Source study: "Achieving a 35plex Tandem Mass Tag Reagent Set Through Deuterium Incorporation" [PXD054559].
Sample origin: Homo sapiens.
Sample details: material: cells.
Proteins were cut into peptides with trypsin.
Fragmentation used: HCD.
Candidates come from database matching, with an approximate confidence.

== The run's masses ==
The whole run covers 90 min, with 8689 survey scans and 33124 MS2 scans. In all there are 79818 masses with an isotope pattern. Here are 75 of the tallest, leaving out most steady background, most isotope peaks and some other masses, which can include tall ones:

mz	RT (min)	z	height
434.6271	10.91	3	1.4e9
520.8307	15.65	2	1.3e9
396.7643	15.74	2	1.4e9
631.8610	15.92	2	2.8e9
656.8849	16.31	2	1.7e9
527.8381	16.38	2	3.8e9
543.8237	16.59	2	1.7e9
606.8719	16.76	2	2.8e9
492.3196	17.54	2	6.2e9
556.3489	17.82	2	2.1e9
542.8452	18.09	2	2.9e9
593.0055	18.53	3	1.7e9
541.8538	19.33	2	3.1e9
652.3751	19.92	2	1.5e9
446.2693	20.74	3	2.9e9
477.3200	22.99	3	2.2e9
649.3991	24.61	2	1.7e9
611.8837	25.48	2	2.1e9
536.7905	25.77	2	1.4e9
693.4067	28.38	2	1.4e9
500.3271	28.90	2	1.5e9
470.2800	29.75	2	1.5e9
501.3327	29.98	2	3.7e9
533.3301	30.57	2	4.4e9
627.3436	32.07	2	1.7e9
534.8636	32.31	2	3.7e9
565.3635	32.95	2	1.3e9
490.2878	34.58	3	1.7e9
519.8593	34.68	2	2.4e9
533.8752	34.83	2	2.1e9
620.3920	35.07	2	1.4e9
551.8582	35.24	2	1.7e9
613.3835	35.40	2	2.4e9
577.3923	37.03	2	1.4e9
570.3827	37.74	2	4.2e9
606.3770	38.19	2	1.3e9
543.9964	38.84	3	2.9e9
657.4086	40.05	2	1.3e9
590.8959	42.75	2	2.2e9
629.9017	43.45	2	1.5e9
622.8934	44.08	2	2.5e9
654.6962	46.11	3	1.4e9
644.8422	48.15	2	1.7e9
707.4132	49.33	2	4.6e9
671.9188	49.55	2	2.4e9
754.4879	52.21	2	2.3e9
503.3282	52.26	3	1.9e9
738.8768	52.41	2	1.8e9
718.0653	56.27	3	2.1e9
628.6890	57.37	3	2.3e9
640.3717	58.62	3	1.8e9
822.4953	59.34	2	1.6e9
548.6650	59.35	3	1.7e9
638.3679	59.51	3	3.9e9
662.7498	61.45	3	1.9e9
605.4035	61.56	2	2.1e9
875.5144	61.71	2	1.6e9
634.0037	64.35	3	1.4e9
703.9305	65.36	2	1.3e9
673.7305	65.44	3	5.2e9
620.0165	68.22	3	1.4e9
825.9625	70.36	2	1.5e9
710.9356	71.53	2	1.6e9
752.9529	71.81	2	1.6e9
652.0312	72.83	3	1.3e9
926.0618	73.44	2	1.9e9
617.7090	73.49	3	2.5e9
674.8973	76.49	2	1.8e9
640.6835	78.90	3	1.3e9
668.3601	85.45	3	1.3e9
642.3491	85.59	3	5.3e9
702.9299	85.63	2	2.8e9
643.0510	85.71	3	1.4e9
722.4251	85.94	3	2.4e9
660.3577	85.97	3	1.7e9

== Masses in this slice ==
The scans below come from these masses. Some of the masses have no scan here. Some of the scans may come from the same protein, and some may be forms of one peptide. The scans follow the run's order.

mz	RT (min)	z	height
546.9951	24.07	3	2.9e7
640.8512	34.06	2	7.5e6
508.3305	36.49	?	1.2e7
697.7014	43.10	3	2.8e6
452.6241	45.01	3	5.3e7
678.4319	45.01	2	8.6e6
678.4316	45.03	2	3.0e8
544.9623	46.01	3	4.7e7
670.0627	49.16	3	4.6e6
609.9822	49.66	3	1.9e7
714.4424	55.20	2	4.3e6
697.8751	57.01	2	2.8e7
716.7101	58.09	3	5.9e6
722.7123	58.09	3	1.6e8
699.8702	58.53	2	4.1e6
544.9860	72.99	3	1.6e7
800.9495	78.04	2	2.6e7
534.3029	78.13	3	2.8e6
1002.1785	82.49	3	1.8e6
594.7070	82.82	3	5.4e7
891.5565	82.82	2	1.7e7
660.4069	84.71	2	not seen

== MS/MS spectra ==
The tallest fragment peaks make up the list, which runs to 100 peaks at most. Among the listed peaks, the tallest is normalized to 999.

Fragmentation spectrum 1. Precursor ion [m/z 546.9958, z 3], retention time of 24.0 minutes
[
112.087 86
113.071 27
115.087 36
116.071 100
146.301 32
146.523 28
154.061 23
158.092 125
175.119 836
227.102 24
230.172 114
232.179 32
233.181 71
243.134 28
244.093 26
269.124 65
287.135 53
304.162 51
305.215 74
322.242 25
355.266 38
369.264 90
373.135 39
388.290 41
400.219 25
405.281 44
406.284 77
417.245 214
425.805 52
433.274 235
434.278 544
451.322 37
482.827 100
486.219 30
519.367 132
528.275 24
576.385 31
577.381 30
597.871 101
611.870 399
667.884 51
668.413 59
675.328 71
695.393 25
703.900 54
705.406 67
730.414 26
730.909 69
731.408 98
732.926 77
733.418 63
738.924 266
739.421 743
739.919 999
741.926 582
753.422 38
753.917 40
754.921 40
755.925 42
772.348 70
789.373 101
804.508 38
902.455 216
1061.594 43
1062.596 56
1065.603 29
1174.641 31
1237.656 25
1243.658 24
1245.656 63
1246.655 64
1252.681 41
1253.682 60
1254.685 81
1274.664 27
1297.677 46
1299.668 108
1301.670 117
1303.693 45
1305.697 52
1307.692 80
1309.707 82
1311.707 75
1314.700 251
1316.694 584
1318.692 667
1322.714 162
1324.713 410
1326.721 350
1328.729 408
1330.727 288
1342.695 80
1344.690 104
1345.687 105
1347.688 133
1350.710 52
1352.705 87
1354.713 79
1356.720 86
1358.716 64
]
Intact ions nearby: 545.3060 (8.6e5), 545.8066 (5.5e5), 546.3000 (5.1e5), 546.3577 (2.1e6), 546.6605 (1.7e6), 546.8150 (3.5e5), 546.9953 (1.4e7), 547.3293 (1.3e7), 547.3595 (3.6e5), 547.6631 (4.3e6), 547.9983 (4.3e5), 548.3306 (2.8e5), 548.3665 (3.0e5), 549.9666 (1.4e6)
Proposed peptide: (tmtpro)-K(tmtpro)LNEEIER (confidence 0.99)
Source protein: Serine/threonine-protein kinase MRCK beta (CDC42BPB, Q9Y5S2)
Peaks accounted for: y1 = 175.119, y2 = 304.162, y3 = 417.245, y5 = 675.328, y6 = 789.373, y7 = 902.455, b1²⁺ = 369.264, b2²⁺ = 425.805, b3²⁺ = 482.827, b5²⁺ = 611.870, b6²⁺ = 668.413, b7²⁺ = 732.926, y1-NH3 = 158.092, y2-NH3 = 287.135, y3-NH3 = 400.219, y4-H2O = 528.275, y6-NH3 = 772.348, imm(R-NH3) = 112.087, intact tag = 305.215

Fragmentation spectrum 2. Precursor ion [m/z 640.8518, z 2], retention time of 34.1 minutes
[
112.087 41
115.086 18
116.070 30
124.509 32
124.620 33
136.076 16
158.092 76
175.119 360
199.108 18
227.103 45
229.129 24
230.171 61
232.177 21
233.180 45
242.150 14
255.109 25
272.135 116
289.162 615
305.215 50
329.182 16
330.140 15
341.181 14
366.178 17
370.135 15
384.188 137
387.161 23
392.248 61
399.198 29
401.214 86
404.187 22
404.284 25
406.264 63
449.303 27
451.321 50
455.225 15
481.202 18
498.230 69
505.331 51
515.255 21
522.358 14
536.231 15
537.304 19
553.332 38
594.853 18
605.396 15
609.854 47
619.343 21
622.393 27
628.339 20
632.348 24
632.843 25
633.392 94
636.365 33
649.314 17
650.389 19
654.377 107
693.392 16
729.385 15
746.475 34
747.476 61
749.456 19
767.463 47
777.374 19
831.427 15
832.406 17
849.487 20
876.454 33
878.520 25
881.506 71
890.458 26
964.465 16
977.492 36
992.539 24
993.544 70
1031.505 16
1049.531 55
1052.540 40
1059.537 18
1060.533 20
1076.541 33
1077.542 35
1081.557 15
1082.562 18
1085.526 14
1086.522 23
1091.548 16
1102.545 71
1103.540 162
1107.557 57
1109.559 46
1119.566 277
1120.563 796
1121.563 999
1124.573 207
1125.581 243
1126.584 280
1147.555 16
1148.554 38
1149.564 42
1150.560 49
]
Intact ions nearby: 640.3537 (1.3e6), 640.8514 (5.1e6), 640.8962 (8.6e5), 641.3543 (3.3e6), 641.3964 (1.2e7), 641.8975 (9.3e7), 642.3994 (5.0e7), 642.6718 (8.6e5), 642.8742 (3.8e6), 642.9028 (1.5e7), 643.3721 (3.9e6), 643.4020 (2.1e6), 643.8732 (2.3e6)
Proposed peptide: (tmtpro)-SLQLMDNR (confidence 0.99)
Source protein: Dedicator of cytokinesis protein 5 (DOCK5, Q9H7D0)
Peaks accounted for: y1 = 175.119, y2 = 289.162, y3 = 404.187, b1 = 392.248, b2 = 505.331, b3 = 633.392, b4 = 746.475, b6 = 992.539, y1-NH3 = 158.092, y2-NH3 = 272.135, y3-NH3 = 387.161, a3 = 605.396, imm(R-NH3) = 112.087, intact tag = 305.215

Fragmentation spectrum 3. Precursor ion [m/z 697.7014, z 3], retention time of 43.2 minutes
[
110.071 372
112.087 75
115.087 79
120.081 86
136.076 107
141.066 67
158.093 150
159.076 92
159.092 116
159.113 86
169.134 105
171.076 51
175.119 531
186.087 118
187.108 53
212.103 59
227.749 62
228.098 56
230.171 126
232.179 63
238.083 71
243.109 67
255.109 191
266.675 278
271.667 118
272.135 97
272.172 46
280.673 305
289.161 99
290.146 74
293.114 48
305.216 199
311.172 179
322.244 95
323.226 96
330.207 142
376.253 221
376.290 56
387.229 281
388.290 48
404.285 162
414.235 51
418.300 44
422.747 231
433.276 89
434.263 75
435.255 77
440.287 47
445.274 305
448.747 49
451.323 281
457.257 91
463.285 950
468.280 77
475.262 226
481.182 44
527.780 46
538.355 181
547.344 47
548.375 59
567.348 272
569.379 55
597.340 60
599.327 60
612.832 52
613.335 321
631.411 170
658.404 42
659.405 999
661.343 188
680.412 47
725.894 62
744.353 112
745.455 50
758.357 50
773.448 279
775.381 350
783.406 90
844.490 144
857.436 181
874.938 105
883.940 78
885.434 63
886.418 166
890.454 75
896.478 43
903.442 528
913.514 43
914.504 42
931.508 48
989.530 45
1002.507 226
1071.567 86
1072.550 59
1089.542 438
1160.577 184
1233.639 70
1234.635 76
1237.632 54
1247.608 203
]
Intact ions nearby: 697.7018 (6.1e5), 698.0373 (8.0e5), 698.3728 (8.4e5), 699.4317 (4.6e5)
Proposed peptide: (tmtpro)-ASPVNASASVQNWSVNR (confidence 0.99)
Source protein: Ubiquitin carboxyl-terminal hydrolase 42 (USP42, Q9H9J4)
Peaks accounted for: y1 = 175.119, y2 = 289.161, y4 = 475.262, y5 = 661.343, y6 = 775.381, y7 = 903.442, y8 = 1002.507, y9 = 1089.542, y10 = 1160.577, y11 = 1247.608, b1 = 376.253, b2 = 463.285, b4 = 659.405, b5 = 773.448, b6 = 844.490, b7 = 931.508, y1-NH3 = 158.093, y2-NH3 = 272.135, y4-H2O = 457.257, y6-NH3 = 758.357, y7-H2O = 885.434, y7-NH3 = 886.418, b2-H2O = 445.274, b7-H2O = 913.514, b7-NH3 = 914.504, b9-H2O = 1071.567, b9-NH3 = 1072.550, a4 = 631.411, a5 = 745.455, internal AS-H2O = 141.066, internal AS = 159.076, internal SV-CO = 159.113, internal NA = 186.087, internal SV = 187.108, internal QN = 243.109, internal PVN = 311.172, imm(R-NH3) = 112.087, imm(W) = 159.092, intact tag = 305.216

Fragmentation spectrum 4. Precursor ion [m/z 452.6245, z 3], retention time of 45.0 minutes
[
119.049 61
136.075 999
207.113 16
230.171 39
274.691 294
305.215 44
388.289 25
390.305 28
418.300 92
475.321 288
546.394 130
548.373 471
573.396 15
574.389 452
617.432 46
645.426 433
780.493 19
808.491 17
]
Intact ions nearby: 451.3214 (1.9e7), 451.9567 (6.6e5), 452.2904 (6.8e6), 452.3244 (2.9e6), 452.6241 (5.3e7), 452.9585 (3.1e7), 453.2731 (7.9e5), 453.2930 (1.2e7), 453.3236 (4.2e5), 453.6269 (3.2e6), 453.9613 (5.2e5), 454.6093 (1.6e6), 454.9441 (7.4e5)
Proposed peptide: (tmtpro)-LGVAYPK(tmtpro) (confidence 0.99)
Source protein: UDP-N-acetylhexosamine pyrophosphorylase (UAP1, Q16222)
Peaks accounted for: y2 = 548.373, y2²⁺ = 274.691, b1 = 418.300, b2 = 475.321, b3 = 574.389, b4 = 645.426, b5 = 808.491, a1 = 390.305, a3 = 546.394, a4 = 617.432, a5 = 780.493, imm(Y) = 136.075, intact tag = 305.215

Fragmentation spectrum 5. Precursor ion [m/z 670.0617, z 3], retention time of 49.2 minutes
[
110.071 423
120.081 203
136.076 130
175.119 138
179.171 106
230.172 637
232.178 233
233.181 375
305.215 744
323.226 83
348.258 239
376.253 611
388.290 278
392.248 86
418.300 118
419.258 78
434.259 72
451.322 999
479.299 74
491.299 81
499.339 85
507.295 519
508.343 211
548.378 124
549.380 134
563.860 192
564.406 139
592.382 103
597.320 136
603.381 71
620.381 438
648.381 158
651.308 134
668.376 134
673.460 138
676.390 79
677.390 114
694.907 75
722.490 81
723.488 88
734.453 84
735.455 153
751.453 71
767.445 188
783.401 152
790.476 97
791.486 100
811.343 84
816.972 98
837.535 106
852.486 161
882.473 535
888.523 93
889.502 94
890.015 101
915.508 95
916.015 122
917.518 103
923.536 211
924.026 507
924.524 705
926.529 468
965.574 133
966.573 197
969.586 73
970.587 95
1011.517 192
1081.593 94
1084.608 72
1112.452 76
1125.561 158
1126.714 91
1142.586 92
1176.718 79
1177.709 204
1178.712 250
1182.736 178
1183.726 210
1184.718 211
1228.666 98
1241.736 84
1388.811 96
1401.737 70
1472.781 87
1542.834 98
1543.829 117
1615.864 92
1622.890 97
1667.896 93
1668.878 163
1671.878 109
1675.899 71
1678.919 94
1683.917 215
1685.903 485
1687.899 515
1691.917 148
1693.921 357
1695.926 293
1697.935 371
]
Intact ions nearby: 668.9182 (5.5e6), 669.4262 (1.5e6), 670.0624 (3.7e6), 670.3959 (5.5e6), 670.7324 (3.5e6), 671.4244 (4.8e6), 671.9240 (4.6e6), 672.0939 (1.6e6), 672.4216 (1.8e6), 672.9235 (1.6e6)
Proposed peptide: (tmtpro)-AMLFDENK(tmtpro)K(tmtpro) (confidence 0.99)
Source protein: Serine/threonine-protein kinase MRCK beta (CDC42BPB, Q9Y5S2)
Peaks accounted for: y1 = 451.322, y3²⁺ = 499.339, y4 = 1126.714, y4²⁺ = 563.860, y5 = 1241.736, y6 = 1388.811, y6²⁺ = 694.907, y7²⁺ = 751.453, y8²⁺ = 816.972, b1 = 376.253, b2 = 507.295, b3 = 620.381, b4 = 767.445, b5 = 882.473, b6 = 1011.517, b7 = 1125.561, a1 = 348.258, a2 = 479.299, a3 = 592.382, imm(F) = 120.081, intact tag = 305.215

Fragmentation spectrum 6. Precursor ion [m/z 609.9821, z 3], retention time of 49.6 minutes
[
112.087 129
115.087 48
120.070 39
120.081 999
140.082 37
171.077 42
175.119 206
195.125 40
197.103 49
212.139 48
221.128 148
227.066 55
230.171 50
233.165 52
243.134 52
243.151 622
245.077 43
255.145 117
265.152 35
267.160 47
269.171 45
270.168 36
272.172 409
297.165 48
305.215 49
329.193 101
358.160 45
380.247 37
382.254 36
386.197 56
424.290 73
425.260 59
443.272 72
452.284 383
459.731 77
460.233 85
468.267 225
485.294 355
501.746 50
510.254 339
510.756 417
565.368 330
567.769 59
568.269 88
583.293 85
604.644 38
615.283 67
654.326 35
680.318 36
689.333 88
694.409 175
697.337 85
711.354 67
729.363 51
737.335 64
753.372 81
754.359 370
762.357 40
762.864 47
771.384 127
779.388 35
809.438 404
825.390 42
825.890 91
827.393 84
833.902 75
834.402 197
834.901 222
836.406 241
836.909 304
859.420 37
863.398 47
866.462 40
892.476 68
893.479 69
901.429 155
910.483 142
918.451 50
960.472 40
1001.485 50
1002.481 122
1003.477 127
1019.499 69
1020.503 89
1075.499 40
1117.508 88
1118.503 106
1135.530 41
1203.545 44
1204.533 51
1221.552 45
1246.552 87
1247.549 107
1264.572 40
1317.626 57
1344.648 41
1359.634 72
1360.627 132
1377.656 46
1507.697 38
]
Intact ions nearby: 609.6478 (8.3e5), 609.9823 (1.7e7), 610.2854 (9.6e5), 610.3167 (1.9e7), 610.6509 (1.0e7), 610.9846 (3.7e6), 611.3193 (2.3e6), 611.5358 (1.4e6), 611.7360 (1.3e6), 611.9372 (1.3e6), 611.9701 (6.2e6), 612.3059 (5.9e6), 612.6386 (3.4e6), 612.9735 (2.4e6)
Proposed peptide: (tmtpro)-FLEDTFGNDGRPR (confidence 0.99)
Source protein: Lysosomal alpha-mannosidase (MAN2B1, O00754)
Peaks accounted for: y1 = 175.119, y2 = 272.172, y4 = 485.294, y4²⁺ = 243.151, y7 = 771.384, y7²⁺ = 386.197, y8 = 918.451, y8²⁺ = 459.731, y9 = 1019.499, y9²⁺ = 510.254, y10²⁺ = 567.769, b1 = 452.284, b2 = 565.368, b3 = 694.409, b4 = 809.438, b5 = 910.483, y2-NH3 = 255.145, y4-NH3 = 468.267, y5-NH3 = 583.293, y6-NH3 = 697.337, y7-H2O = 753.372, y7-NH3 = 754.359, y8-NH3 = 901.429, y9-H2O = 1001.485, y9-NH3 = 1002.481, y9-NH3²⁺ = 501.746, y10-NH3 = 1117.508, y11-NH3 = 1246.552, y12-NH3 = 1359.634, y12-NH3²⁺ = 680.318, b5-H2O = 892.476, a1 = 424.290, internal ED-H2O = 227.066, internal LE = 243.134, internal ED = 245.077, internal LED = 358.160, imm(R-NH3) = 112.087, imm(F) = 120.081, intact tag = 305.215, y8²⁺ iso1 = 460.233, y9²⁺ iso1 = 510.756, b5-H2O iso1 = 893.479, y9-NH3 iso1 = 1003.477, y10-NH3 iso1 = 1118.503, y11-NH3 iso1 = 1247.549

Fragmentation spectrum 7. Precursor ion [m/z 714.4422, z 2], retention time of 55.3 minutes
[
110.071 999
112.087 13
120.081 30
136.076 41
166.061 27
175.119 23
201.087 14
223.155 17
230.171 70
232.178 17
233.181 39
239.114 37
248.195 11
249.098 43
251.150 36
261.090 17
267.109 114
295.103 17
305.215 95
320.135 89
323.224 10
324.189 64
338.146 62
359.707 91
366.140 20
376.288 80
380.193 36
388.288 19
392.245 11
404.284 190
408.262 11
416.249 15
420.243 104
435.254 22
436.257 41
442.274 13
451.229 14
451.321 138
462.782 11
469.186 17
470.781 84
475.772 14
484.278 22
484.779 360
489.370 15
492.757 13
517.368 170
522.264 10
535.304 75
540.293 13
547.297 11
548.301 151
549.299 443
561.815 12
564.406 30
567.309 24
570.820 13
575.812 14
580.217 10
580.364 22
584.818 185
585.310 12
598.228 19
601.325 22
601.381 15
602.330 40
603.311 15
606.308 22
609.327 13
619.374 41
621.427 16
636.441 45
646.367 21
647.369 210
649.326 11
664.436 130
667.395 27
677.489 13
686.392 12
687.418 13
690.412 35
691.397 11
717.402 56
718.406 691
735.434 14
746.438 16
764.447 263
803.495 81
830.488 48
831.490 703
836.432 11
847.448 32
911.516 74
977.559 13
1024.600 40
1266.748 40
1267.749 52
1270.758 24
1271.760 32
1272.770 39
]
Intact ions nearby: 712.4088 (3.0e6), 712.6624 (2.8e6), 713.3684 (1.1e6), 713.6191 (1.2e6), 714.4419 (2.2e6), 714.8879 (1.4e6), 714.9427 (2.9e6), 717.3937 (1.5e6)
Proposed peptide: (tmtpro)-VLFPSEK(tmtpro) (confidence 0.99)
Source protein: Ubiquitin carboxyl-terminal hydrolase 42 (USP42, Q9H9J4)
Peaks accounted for: y1 = 451.321, y2 = 580.364, y3 = 667.395, y4 = 764.447, y5 = 911.516, y6 = 1024.600, b1 = 404.284, b2 = 517.368, b3 = 664.436, b6 = 977.559, y4-H2O = 746.438, a1 = 376.288, a2 = 489.370, a3 = 636.441, imm(F) = 120.081, intact tag = 305.215

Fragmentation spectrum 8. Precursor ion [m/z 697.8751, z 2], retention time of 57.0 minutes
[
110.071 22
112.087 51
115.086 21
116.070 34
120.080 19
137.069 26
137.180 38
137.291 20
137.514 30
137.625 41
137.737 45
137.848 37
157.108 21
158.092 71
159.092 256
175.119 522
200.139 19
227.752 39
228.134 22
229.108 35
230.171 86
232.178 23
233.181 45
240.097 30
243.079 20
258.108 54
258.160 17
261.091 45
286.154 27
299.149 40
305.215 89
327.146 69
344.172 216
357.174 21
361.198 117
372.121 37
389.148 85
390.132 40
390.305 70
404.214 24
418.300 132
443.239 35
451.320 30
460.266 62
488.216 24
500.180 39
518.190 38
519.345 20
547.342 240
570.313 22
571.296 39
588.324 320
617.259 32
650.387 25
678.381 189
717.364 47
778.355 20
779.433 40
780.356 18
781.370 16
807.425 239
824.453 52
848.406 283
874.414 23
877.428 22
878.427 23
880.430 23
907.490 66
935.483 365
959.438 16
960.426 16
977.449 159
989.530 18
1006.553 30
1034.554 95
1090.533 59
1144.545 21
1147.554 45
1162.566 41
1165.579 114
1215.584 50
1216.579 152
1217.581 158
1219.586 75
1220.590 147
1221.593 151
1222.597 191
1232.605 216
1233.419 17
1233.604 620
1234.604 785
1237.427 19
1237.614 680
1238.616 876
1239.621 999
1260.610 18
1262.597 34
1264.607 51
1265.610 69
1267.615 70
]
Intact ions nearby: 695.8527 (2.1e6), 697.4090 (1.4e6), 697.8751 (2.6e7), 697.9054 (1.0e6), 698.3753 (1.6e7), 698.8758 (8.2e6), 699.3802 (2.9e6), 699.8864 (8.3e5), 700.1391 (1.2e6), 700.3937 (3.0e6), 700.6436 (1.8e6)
Proposed peptide: (tmtpro)-LEMEQVWR (confidence 0.99)
Source protein: Lysosomal alpha-mannosidase (MAN2B1, O00754)
Peaks accounted for: y1 = 175.119, y2 = 361.198, y3 = 460.266, y4 = 588.324, y5 = 717.364, y6 = 848.406, y7 = 977.449, b1 = 418.300, b2 = 547.342, b3 = 678.381, b4 = 807.425, b5 = 935.483, b6 = 1034.554, y1-H2O = 157.108, y1-NH3 = 158.092, y2-NH3 = 344.172, y3-NH3 = 443.239, y4-H2O = 570.313, y4-NH3 = 571.296, y4-NH3²⁺ = 286.154, y7-H2O = 959.438, y7-NH3 = 960.426, a1 = 390.305, a2 = 519.345, a3 = 650.387, a4 = 779.433, a5 = 907.490, a6 = 1006.553, internal EQV = 357.174, internal EME-H2O = 372.121, internal MEQ = 389.148, internal EME = 390.132, internal MEQV = 488.216, internal EMEQ = 518.190, imm(R-NH3) = 112.087, imm(W) = 159.092, intact tag = 305.215

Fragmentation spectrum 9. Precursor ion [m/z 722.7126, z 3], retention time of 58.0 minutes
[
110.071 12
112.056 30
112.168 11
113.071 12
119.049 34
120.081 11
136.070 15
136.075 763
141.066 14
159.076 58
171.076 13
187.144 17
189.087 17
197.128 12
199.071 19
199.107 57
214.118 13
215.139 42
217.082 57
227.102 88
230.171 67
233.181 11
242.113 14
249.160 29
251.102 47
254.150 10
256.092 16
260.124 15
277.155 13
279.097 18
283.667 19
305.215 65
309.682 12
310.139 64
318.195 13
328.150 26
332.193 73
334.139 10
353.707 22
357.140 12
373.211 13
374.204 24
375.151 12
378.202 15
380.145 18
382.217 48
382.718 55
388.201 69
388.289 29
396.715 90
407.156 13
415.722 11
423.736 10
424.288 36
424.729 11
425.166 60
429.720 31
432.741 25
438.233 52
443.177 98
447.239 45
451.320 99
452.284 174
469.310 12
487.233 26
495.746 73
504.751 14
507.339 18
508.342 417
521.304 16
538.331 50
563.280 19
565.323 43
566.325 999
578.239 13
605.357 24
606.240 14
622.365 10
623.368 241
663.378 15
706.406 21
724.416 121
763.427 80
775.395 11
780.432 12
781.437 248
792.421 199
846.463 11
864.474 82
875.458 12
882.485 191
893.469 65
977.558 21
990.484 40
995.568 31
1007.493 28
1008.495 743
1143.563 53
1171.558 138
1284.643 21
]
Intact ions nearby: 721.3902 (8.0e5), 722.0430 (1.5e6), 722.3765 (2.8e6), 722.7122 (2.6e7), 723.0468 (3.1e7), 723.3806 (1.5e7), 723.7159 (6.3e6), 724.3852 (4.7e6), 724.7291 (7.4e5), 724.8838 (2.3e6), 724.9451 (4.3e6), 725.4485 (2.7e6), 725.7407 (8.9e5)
Proposed peptide: (tmtpro)-FNPETDYLTGTDGK(tmtpro) (confidence 0.99)
Source protein: Aconitate hydratase, mitochondrial (ACO2, Q99798)
Peaks accounted for: y1 = 451.320, y2 = 508.342, y3 = 623.368, y4 = 724.416, y5 = 781.437, y6 = 882.485, y7 = 995.568, b1 = 452.284, b2 = 566.325, b3 = 663.378, b4 = 792.421, b5 = 893.469, b6 = 1008.495, b7 = 1171.558, b8 = 1284.643, y3-H2O = 605.357, y4-H2O = 706.406, y4-H2O²⁺ = 353.707, y5-H2O = 763.427, y5-H2O²⁺ = 382.217, y6-H2O = 864.474, y6-H2O²⁺ = 432.741, y7-H2O = 977.558, b4-NH3 = 775.395, b5-H2O = 875.458, b6-H2O = 990.484, a1 = 424.288, a2 = 538.331, a7 = 1143.563, internal TG-H2O = 141.066, internal TG = 159.076, internal LT-CO = 187.144, internal TD-CO = 189.087, internal LT-H2O = 197.128, internal TD-H2O = 199.071, internal PE-CO = 199.107, internal LT = 215.139, internal TD = 217.082, internal PE = 227.102, internal TGT-H2O = 242.113, internal YL-CO = 249.160, internal DY-CO = 251.102, internal TGT = 260.124, internal YL = 277.155, internal DY = 279.097, internal PET-H2O = 310.139, internal PET = 328.150, internal TGTD = 375.151, internal YLT = 378.202, internal TDY = 380.145, internal PETD = 443.177, internal PETDY = 606.240, imm(F) = 120.081, imm(Y) = 136.075, intact tag = 305.215

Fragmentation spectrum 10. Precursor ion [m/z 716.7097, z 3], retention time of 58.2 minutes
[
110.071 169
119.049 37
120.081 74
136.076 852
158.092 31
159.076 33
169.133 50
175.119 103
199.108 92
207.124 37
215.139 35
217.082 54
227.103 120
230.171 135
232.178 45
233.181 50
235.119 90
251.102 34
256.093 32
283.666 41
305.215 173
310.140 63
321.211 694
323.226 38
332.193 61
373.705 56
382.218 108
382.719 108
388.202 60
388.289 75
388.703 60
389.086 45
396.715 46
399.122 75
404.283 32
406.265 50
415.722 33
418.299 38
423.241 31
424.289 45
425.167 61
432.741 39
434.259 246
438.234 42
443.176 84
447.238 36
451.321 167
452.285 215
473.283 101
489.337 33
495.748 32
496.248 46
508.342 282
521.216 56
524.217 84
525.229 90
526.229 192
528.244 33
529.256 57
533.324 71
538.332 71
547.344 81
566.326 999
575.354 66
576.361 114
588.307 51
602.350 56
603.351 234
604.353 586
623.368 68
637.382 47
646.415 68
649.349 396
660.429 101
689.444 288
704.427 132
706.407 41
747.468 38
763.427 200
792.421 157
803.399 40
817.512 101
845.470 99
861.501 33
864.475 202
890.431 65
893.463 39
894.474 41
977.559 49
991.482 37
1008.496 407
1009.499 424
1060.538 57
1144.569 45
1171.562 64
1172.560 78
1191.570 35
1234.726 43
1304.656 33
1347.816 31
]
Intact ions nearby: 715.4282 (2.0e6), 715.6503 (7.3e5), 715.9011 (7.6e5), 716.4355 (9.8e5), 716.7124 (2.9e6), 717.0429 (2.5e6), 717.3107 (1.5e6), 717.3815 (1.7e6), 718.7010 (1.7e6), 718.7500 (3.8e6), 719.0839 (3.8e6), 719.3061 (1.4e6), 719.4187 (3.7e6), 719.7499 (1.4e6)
Against scan 9, the neutral mass is about 18.01 Da lighter. Shared peaks include scan 9's b2, b4, b5, b6, b7, y1, y2 and y3. Shifted by that mass: that scan's y4 to 706.407, y5 to 763.427, y6 to 864.475, y7 to 977.559.
Proposed peptide: (tmtpro)-FNPETDYLTGT(-h2o)DGK(tmtpro) (confidence 0.90)
Source protein: Aconitate hydratase, mitochondrial (ACO2, Q99798)
Peaks accounted for: y1 = 451.321, y2 = 508.342, y3 = 623.368, y4 = 706.407, y5 = 763.427, y5²⁺ = 382.218, y6 = 864.475, y6²⁺ = 432.741, y7 = 977.559, b1 = 452.285, b2 = 566.326, b4 = 792.421, b5 = 893.463, b6 = 1008.496, b7 = 1171.562, y5-NH3²⁺ = 373.705, a1 = 424.289, a2 = 538.332, internal GT(-h2o)D = 256.093, internal PETD = 443.176, imm(F) = 120.081, imm(Y) = 136.076, intact tag = 305.215, b5 iso1 = 894.474, b6 iso1 = 1009.499, b7 iso1 = 1172.560

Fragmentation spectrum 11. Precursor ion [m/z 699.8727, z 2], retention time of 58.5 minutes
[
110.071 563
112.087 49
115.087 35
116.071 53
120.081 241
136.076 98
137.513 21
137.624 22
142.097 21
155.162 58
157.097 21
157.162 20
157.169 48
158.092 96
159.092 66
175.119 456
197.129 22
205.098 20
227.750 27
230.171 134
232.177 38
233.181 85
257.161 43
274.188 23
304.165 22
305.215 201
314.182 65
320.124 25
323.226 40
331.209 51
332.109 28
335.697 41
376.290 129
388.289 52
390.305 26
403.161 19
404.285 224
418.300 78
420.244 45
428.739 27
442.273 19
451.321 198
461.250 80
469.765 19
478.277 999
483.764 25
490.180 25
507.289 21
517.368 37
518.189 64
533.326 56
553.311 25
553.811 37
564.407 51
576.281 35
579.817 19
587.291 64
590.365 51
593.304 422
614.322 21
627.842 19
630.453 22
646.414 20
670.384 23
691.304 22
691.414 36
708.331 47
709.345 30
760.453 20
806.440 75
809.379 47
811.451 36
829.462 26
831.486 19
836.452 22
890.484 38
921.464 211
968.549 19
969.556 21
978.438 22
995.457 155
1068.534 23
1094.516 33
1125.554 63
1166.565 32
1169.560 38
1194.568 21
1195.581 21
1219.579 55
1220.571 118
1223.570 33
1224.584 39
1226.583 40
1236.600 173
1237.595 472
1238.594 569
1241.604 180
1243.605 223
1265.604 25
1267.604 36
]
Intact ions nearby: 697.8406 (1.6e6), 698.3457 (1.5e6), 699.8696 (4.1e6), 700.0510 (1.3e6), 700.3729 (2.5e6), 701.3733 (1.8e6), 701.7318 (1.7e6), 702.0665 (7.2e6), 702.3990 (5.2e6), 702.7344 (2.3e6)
Proposed peptide: (tmtpro)-VWTDDFGVR (confidence 0.99)
Source protein: Sarcosine dehydrogenase, mitochondrial (SARDH, Q9UL12)
Peaks accounted for: y1 = 175.119, y2 = 274.188, y3 = 331.209, y4 = 478.277, y5 = 593.304, y6 = 708.331, y7 = 809.379, y8 = 995.457, b1 = 404.285, b2 = 590.365, b3 = 691.414, b4 = 806.440, b5 = 921.464, b6 = 1068.534, b7 = 1125.554, y1-NH3 = 158.092, y2-NH3 = 257.161, y3-NH3 = 314.182, y4-NH3 = 461.250, y5-NH3 = 576.281, y6-NH3 = 691.304, y8-NH3 = 978.438, a1 = 376.290, internal GV = 157.097, internal FG = 205.098, internal FGV = 304.165, internal DFG = 320.124, internal TDD = 332.109, internal WTD = 403.161, internal WTDD = 518.189, imm(R-NH3) = 112.087, imm(F) = 120.081, imm(W) = 159.092, intact tag = 305.215

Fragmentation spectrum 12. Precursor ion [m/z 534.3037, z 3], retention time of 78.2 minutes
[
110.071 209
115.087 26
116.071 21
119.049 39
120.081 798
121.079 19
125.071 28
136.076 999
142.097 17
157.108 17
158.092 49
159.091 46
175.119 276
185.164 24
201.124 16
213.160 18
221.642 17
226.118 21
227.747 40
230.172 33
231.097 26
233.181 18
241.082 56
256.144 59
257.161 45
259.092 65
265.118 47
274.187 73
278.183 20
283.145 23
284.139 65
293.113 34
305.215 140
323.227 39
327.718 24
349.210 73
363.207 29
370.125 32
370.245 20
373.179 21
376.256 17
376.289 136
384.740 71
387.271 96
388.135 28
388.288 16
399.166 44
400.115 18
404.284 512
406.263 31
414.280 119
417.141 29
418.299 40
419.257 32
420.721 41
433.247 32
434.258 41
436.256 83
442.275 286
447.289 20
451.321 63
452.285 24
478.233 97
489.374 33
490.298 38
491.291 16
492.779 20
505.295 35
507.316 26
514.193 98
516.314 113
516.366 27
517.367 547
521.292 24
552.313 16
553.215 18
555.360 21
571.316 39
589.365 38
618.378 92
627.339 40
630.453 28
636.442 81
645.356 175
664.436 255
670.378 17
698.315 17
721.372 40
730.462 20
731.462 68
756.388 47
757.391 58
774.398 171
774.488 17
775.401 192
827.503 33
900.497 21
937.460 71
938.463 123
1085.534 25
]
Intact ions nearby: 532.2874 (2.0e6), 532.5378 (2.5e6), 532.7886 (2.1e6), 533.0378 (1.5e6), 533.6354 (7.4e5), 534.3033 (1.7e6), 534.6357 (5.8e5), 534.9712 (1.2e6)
Proposed peptide: (tmtpro)-VLFYEEELVR (confidence 0.99)
Source protein: Serine/threonine-protein kinase MRCK beta (CDC42BPB, Q9Y5S2)
Peaks accounted for: y1 = 175.119, y2 = 274.187, y3 = 387.271, y4 = 516.314, y5 = 645.356, y6 = 774.398, y7 = 937.460, b1 = 404.284, b2 = 517.367, b3 = 664.436, b4 = 827.503, y1-H2O = 157.108, y1-NH3 = 158.092, y2-NH3 = 257.161, y3-NH3 = 370.245, y5-H2O = 627.339, y6-H2O = 756.388, a1 = 376.289, a2 = 489.374, a3 = 636.442, internal LV-CO = 185.164, internal LV = 213.160, internal EE-CO = 231.097, internal EE-H2O = 241.082, internal EE = 259.092, internal YE-CO = 265.118, internal YE = 293.113, internal EEE-H2O = 370.125, internal EEE = 388.135, imm(F) = 120.081, imm(Y) = 136.076, intact tag = 305.215

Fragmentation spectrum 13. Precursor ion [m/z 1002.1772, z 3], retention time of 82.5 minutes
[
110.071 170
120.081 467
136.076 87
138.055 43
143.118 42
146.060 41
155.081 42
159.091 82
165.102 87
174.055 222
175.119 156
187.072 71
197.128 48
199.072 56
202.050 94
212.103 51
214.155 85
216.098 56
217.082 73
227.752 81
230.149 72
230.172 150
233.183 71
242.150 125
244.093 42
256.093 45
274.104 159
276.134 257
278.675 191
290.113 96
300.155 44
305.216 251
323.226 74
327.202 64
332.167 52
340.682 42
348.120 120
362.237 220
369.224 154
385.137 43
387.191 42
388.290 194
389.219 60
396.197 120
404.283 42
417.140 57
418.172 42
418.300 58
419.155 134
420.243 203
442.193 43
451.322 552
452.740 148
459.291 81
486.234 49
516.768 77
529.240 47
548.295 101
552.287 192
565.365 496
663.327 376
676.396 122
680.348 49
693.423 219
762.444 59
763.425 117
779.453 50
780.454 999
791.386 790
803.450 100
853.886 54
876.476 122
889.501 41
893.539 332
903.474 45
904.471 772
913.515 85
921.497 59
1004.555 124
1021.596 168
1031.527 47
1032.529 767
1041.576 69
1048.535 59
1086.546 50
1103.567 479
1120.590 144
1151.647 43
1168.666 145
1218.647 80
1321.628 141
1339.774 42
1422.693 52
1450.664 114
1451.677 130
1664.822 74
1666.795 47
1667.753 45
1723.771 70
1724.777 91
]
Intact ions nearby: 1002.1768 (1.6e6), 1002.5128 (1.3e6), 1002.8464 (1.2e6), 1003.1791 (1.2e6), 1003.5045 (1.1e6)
Proposed peptide: (tmtpro)-DQDQLQAW(diox)ESEGLFQISQNK(tmtpro) (confidence 0.90)
Source protein: UDP-N-acetylhexosamine pyrophosphorylase (UAP1, Q16222)
Peaks accounted for: y1 = 451.322, y2 = 565.365, y3 = 693.423, y4 = 780.454, y5 = 893.539, y6 = 1021.596, y7 = 1168.666, b1 = 420.243, b2 = 548.295, b3 = 663.327, b4 = 791.386, b5 = 904.471, b6 = 1032.529, b7 = 1103.567, b8 = 1321.628, b12 = 1723.771, y3-NH3 = 676.396, y4-H2O = 762.444, y4-NH3 = 763.425, y7-NH3 = 1151.647, b7-NH3 = 1086.546, a5 = 876.476, internal EG = 187.072, internal ES-H2O = 199.072, internal QL-CO = 214.155, internal SQ = 216.098, internal ES = 217.082, internal QL = 242.150, internal QD = 244.093, internal SEG-H2O = 256.093, internal SEG = 274.104, internal FQ = 276.134, internal AW(diox) = 290.113, internal EGL = 300.155, internal W(diox)E = 348.120, internal SEGL = 387.191, internal LFQ = 389.219, internal QAW(diox) = 418.172, internal AW(diox)E = 419.155, imm(F) = 120.081, imm(W) = 159.091, intact tag = 305.216, b12 iso1 = 1724.777

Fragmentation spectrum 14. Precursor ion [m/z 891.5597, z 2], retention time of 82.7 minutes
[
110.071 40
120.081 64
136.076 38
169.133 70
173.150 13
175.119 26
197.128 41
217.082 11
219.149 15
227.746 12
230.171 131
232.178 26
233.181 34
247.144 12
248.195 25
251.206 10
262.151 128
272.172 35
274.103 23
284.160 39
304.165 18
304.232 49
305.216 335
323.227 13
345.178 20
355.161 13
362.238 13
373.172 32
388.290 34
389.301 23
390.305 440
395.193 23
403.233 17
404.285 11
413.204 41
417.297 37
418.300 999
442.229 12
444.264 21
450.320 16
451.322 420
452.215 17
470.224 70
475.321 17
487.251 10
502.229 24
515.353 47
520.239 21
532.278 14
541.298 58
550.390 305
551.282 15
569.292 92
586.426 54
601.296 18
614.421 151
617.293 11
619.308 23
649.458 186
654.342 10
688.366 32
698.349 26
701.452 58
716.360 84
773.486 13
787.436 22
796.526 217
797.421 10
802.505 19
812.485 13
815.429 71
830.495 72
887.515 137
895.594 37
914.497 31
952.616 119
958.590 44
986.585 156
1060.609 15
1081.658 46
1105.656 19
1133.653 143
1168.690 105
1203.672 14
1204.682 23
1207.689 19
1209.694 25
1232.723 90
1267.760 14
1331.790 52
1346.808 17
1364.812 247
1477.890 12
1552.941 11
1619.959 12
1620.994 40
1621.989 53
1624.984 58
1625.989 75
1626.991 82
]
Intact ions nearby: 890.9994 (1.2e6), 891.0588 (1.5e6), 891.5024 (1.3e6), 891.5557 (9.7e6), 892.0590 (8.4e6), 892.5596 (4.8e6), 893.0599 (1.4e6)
Proposed peptide: (tmtpro)-LPVSEGVFVVK(tmtpro) (confidence 0.99)
Source protein: Lysosomal alpha-mannosidase (MAN2B1, O00754)
Peaks accounted for: y1 = 451.322, y2 = 550.390, y3 = 649.458, y4 = 796.526, y5 = 895.594, y6 = 952.616, y7 = 1081.658, y8 = 1168.690, y9 = 1267.760, y10 = 1364.812, b1 = 418.300, b2 = 515.353, b3 = 614.421, b4 = 701.452, b5 = 830.495, b6 = 887.515, b7 = 986.585, b8 = 1133.653, b9 = 1232.723, b10 = 1331.790, y10-H2O = 1346.808, b5-H2O = 812.485, a1 = 390.305, a3 = 586.426, a5 = 802.505, a7 = 958.590, a8 = 1105.656, internal PV-CO = 169.133, internal PV = 197.128, internal SE = 217.082, internal VF-CO = 219.149, internal VF = 247.144, internal SEG = 274.103, internal PVS = 284.160, internal GVF = 304.165, internal VSEG = 373.172, internal GVFV = 403.233, internal PVSE = 413.204, internal PVSEG = 470.224, internal PVSEGV = 569.292, imm(F) = 120.081, intact tag = 305.216

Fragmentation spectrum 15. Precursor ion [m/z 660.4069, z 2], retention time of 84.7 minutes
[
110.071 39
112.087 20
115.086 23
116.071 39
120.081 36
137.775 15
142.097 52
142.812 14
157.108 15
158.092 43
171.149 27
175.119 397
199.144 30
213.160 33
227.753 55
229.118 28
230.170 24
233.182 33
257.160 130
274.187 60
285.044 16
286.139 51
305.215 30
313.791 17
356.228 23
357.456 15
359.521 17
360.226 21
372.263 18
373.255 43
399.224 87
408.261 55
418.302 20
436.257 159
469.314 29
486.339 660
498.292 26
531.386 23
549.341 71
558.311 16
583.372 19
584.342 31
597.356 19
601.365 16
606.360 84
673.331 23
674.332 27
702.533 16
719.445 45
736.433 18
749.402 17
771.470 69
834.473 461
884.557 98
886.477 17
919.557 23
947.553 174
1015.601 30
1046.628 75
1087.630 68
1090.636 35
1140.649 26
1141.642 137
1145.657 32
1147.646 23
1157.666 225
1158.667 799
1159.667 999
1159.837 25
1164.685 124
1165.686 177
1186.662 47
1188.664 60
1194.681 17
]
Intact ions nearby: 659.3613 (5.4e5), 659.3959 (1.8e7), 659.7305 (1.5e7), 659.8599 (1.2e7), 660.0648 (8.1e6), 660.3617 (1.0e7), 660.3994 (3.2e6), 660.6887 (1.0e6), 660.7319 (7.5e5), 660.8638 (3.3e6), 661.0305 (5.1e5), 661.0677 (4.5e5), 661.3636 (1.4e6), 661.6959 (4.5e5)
Proposed peptide: (tmtpro)-MLGLDLVVR (confidence 0.99)
Source protein: Dedicator of cytokinesis protein 5 (DOCK5, Q9H7D0)
Peaks accounted for: y1 = 175.119, y2 = 274.187, y3 = 373.255, y4 = 486.339, y5 = 601.365, y7 = 771.470, y8 = 884.557, b1 = 436.257, b2 = 549.341, b3 = 606.360, b4 = 719.445, b5 = 834.473, b6 = 947.553, b7 = 1046.628, y1-H2O = 157.108, y1-NH3 = 158.092, y2-NH3 = 257.160, y3-NH3 = 356.228, y4-NH3 = 469.314, y5-NH3 = 584.342, a1 = 408.261, a6 = 919.557, internal VV-CO = 171.149, internal VV = 199.144, internal LV = 213.160, internal LD = 229.118, internal GLD = 286.139, internal LGLD = 399.224, imm(R-NH3) = 112.087, intact tag = 305.215

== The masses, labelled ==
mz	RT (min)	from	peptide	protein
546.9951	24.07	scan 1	(tmtpro)-K(tmtpro)LNEEIER	CDC42BPB
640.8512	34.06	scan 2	(tmtpro)-SLQLMDNR	DOCK5
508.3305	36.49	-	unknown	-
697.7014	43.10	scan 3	(tmtpro)-ASPVNASASVQNWSVNR	USP42
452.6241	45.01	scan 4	(tmtpro)-LGVAYPK(tmtpro)	UAP1
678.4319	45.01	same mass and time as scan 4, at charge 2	(tmtpro)-LGVAYPK(tmtpro)	UAP1
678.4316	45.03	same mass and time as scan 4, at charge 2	(tmtpro)-LGVAYPK(tmtpro)	UAP1
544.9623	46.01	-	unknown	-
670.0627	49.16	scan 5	(tmtpro)-AMLFDENK(tmtpro)K(tmtpro)	CDC42BPB
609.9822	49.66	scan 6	(tmtpro)-FLEDTFGNDGRPR	MAN2B1
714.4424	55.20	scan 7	(tmtpro)-VLFPSEK(tmtpro)	USP42
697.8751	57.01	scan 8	(tmtpro)-LEMEQVWR	MAN2B1
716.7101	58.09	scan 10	(tmtpro)-FNPETDYLTGT(-h2o)DGK(tmtpro)	ACO2
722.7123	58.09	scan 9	(tmtpro)-FNPETDYLTGTDGK(tmtpro)	ACO2
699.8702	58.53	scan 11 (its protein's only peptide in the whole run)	(tmtpro)-VWTDDFGVR	SARDH (rests on one peptide)
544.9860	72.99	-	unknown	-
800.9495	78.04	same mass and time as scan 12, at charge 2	(tmtpro)-VLFYEEELVR	CDC42BPB
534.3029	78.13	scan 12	(tmtpro)-VLFYEEELVR	CDC42BPB
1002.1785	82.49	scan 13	(tmtpro)-DQDQLQAW(diox)ESEGLFQISQNK(tmtpro)	UAP1
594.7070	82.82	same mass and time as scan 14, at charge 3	(tmtpro)-LPVSEGVFVVK(tmtpro)	MAN2B1
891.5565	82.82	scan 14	(tmtpro)-LPVSEGVFVVK(tmtpro)	MAN2B1
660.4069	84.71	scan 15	(tmtpro)-MLGLDLVVR	DOCK5

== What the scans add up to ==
- Scans 1, 5 and 12: 3 peptides of Serine/threonine-protein kinase MRCK beta (CDC42BPB, Q9Y5S2). These scans cover residues 489-496, 694-703 and 767-775 of its 1711 residues.
- Scans 2 and 15: 2 peptides of Dedicator of cytokinesis protein 5 (DOCK5, Q9H7D0). These scans cover residues 158-166 and 1766-1773 of its 1870 residues.
- Scans 3 and 7: 2 peptides of Ubiquitin carboxyl-terminal hydrolase 42 (USP42, Q9H9J4). These scans cover residues 92-98 and 493-509 of its 1324 residues.
- Scans 4 and 13: 2 peptides of UDP-N-acetylhexosamine pyrophosphorylase (UAP1, Q16222). These scans cover residues 83-102 and 116-122 of its 522 residues.
- Scans 6, 8 and 14: 3 peptides of Lysosomal alpha-mannosidase (MAN2B1, O00754). These scans cover residues 178-190, 233-240 and 528-538 of its 1011 residues.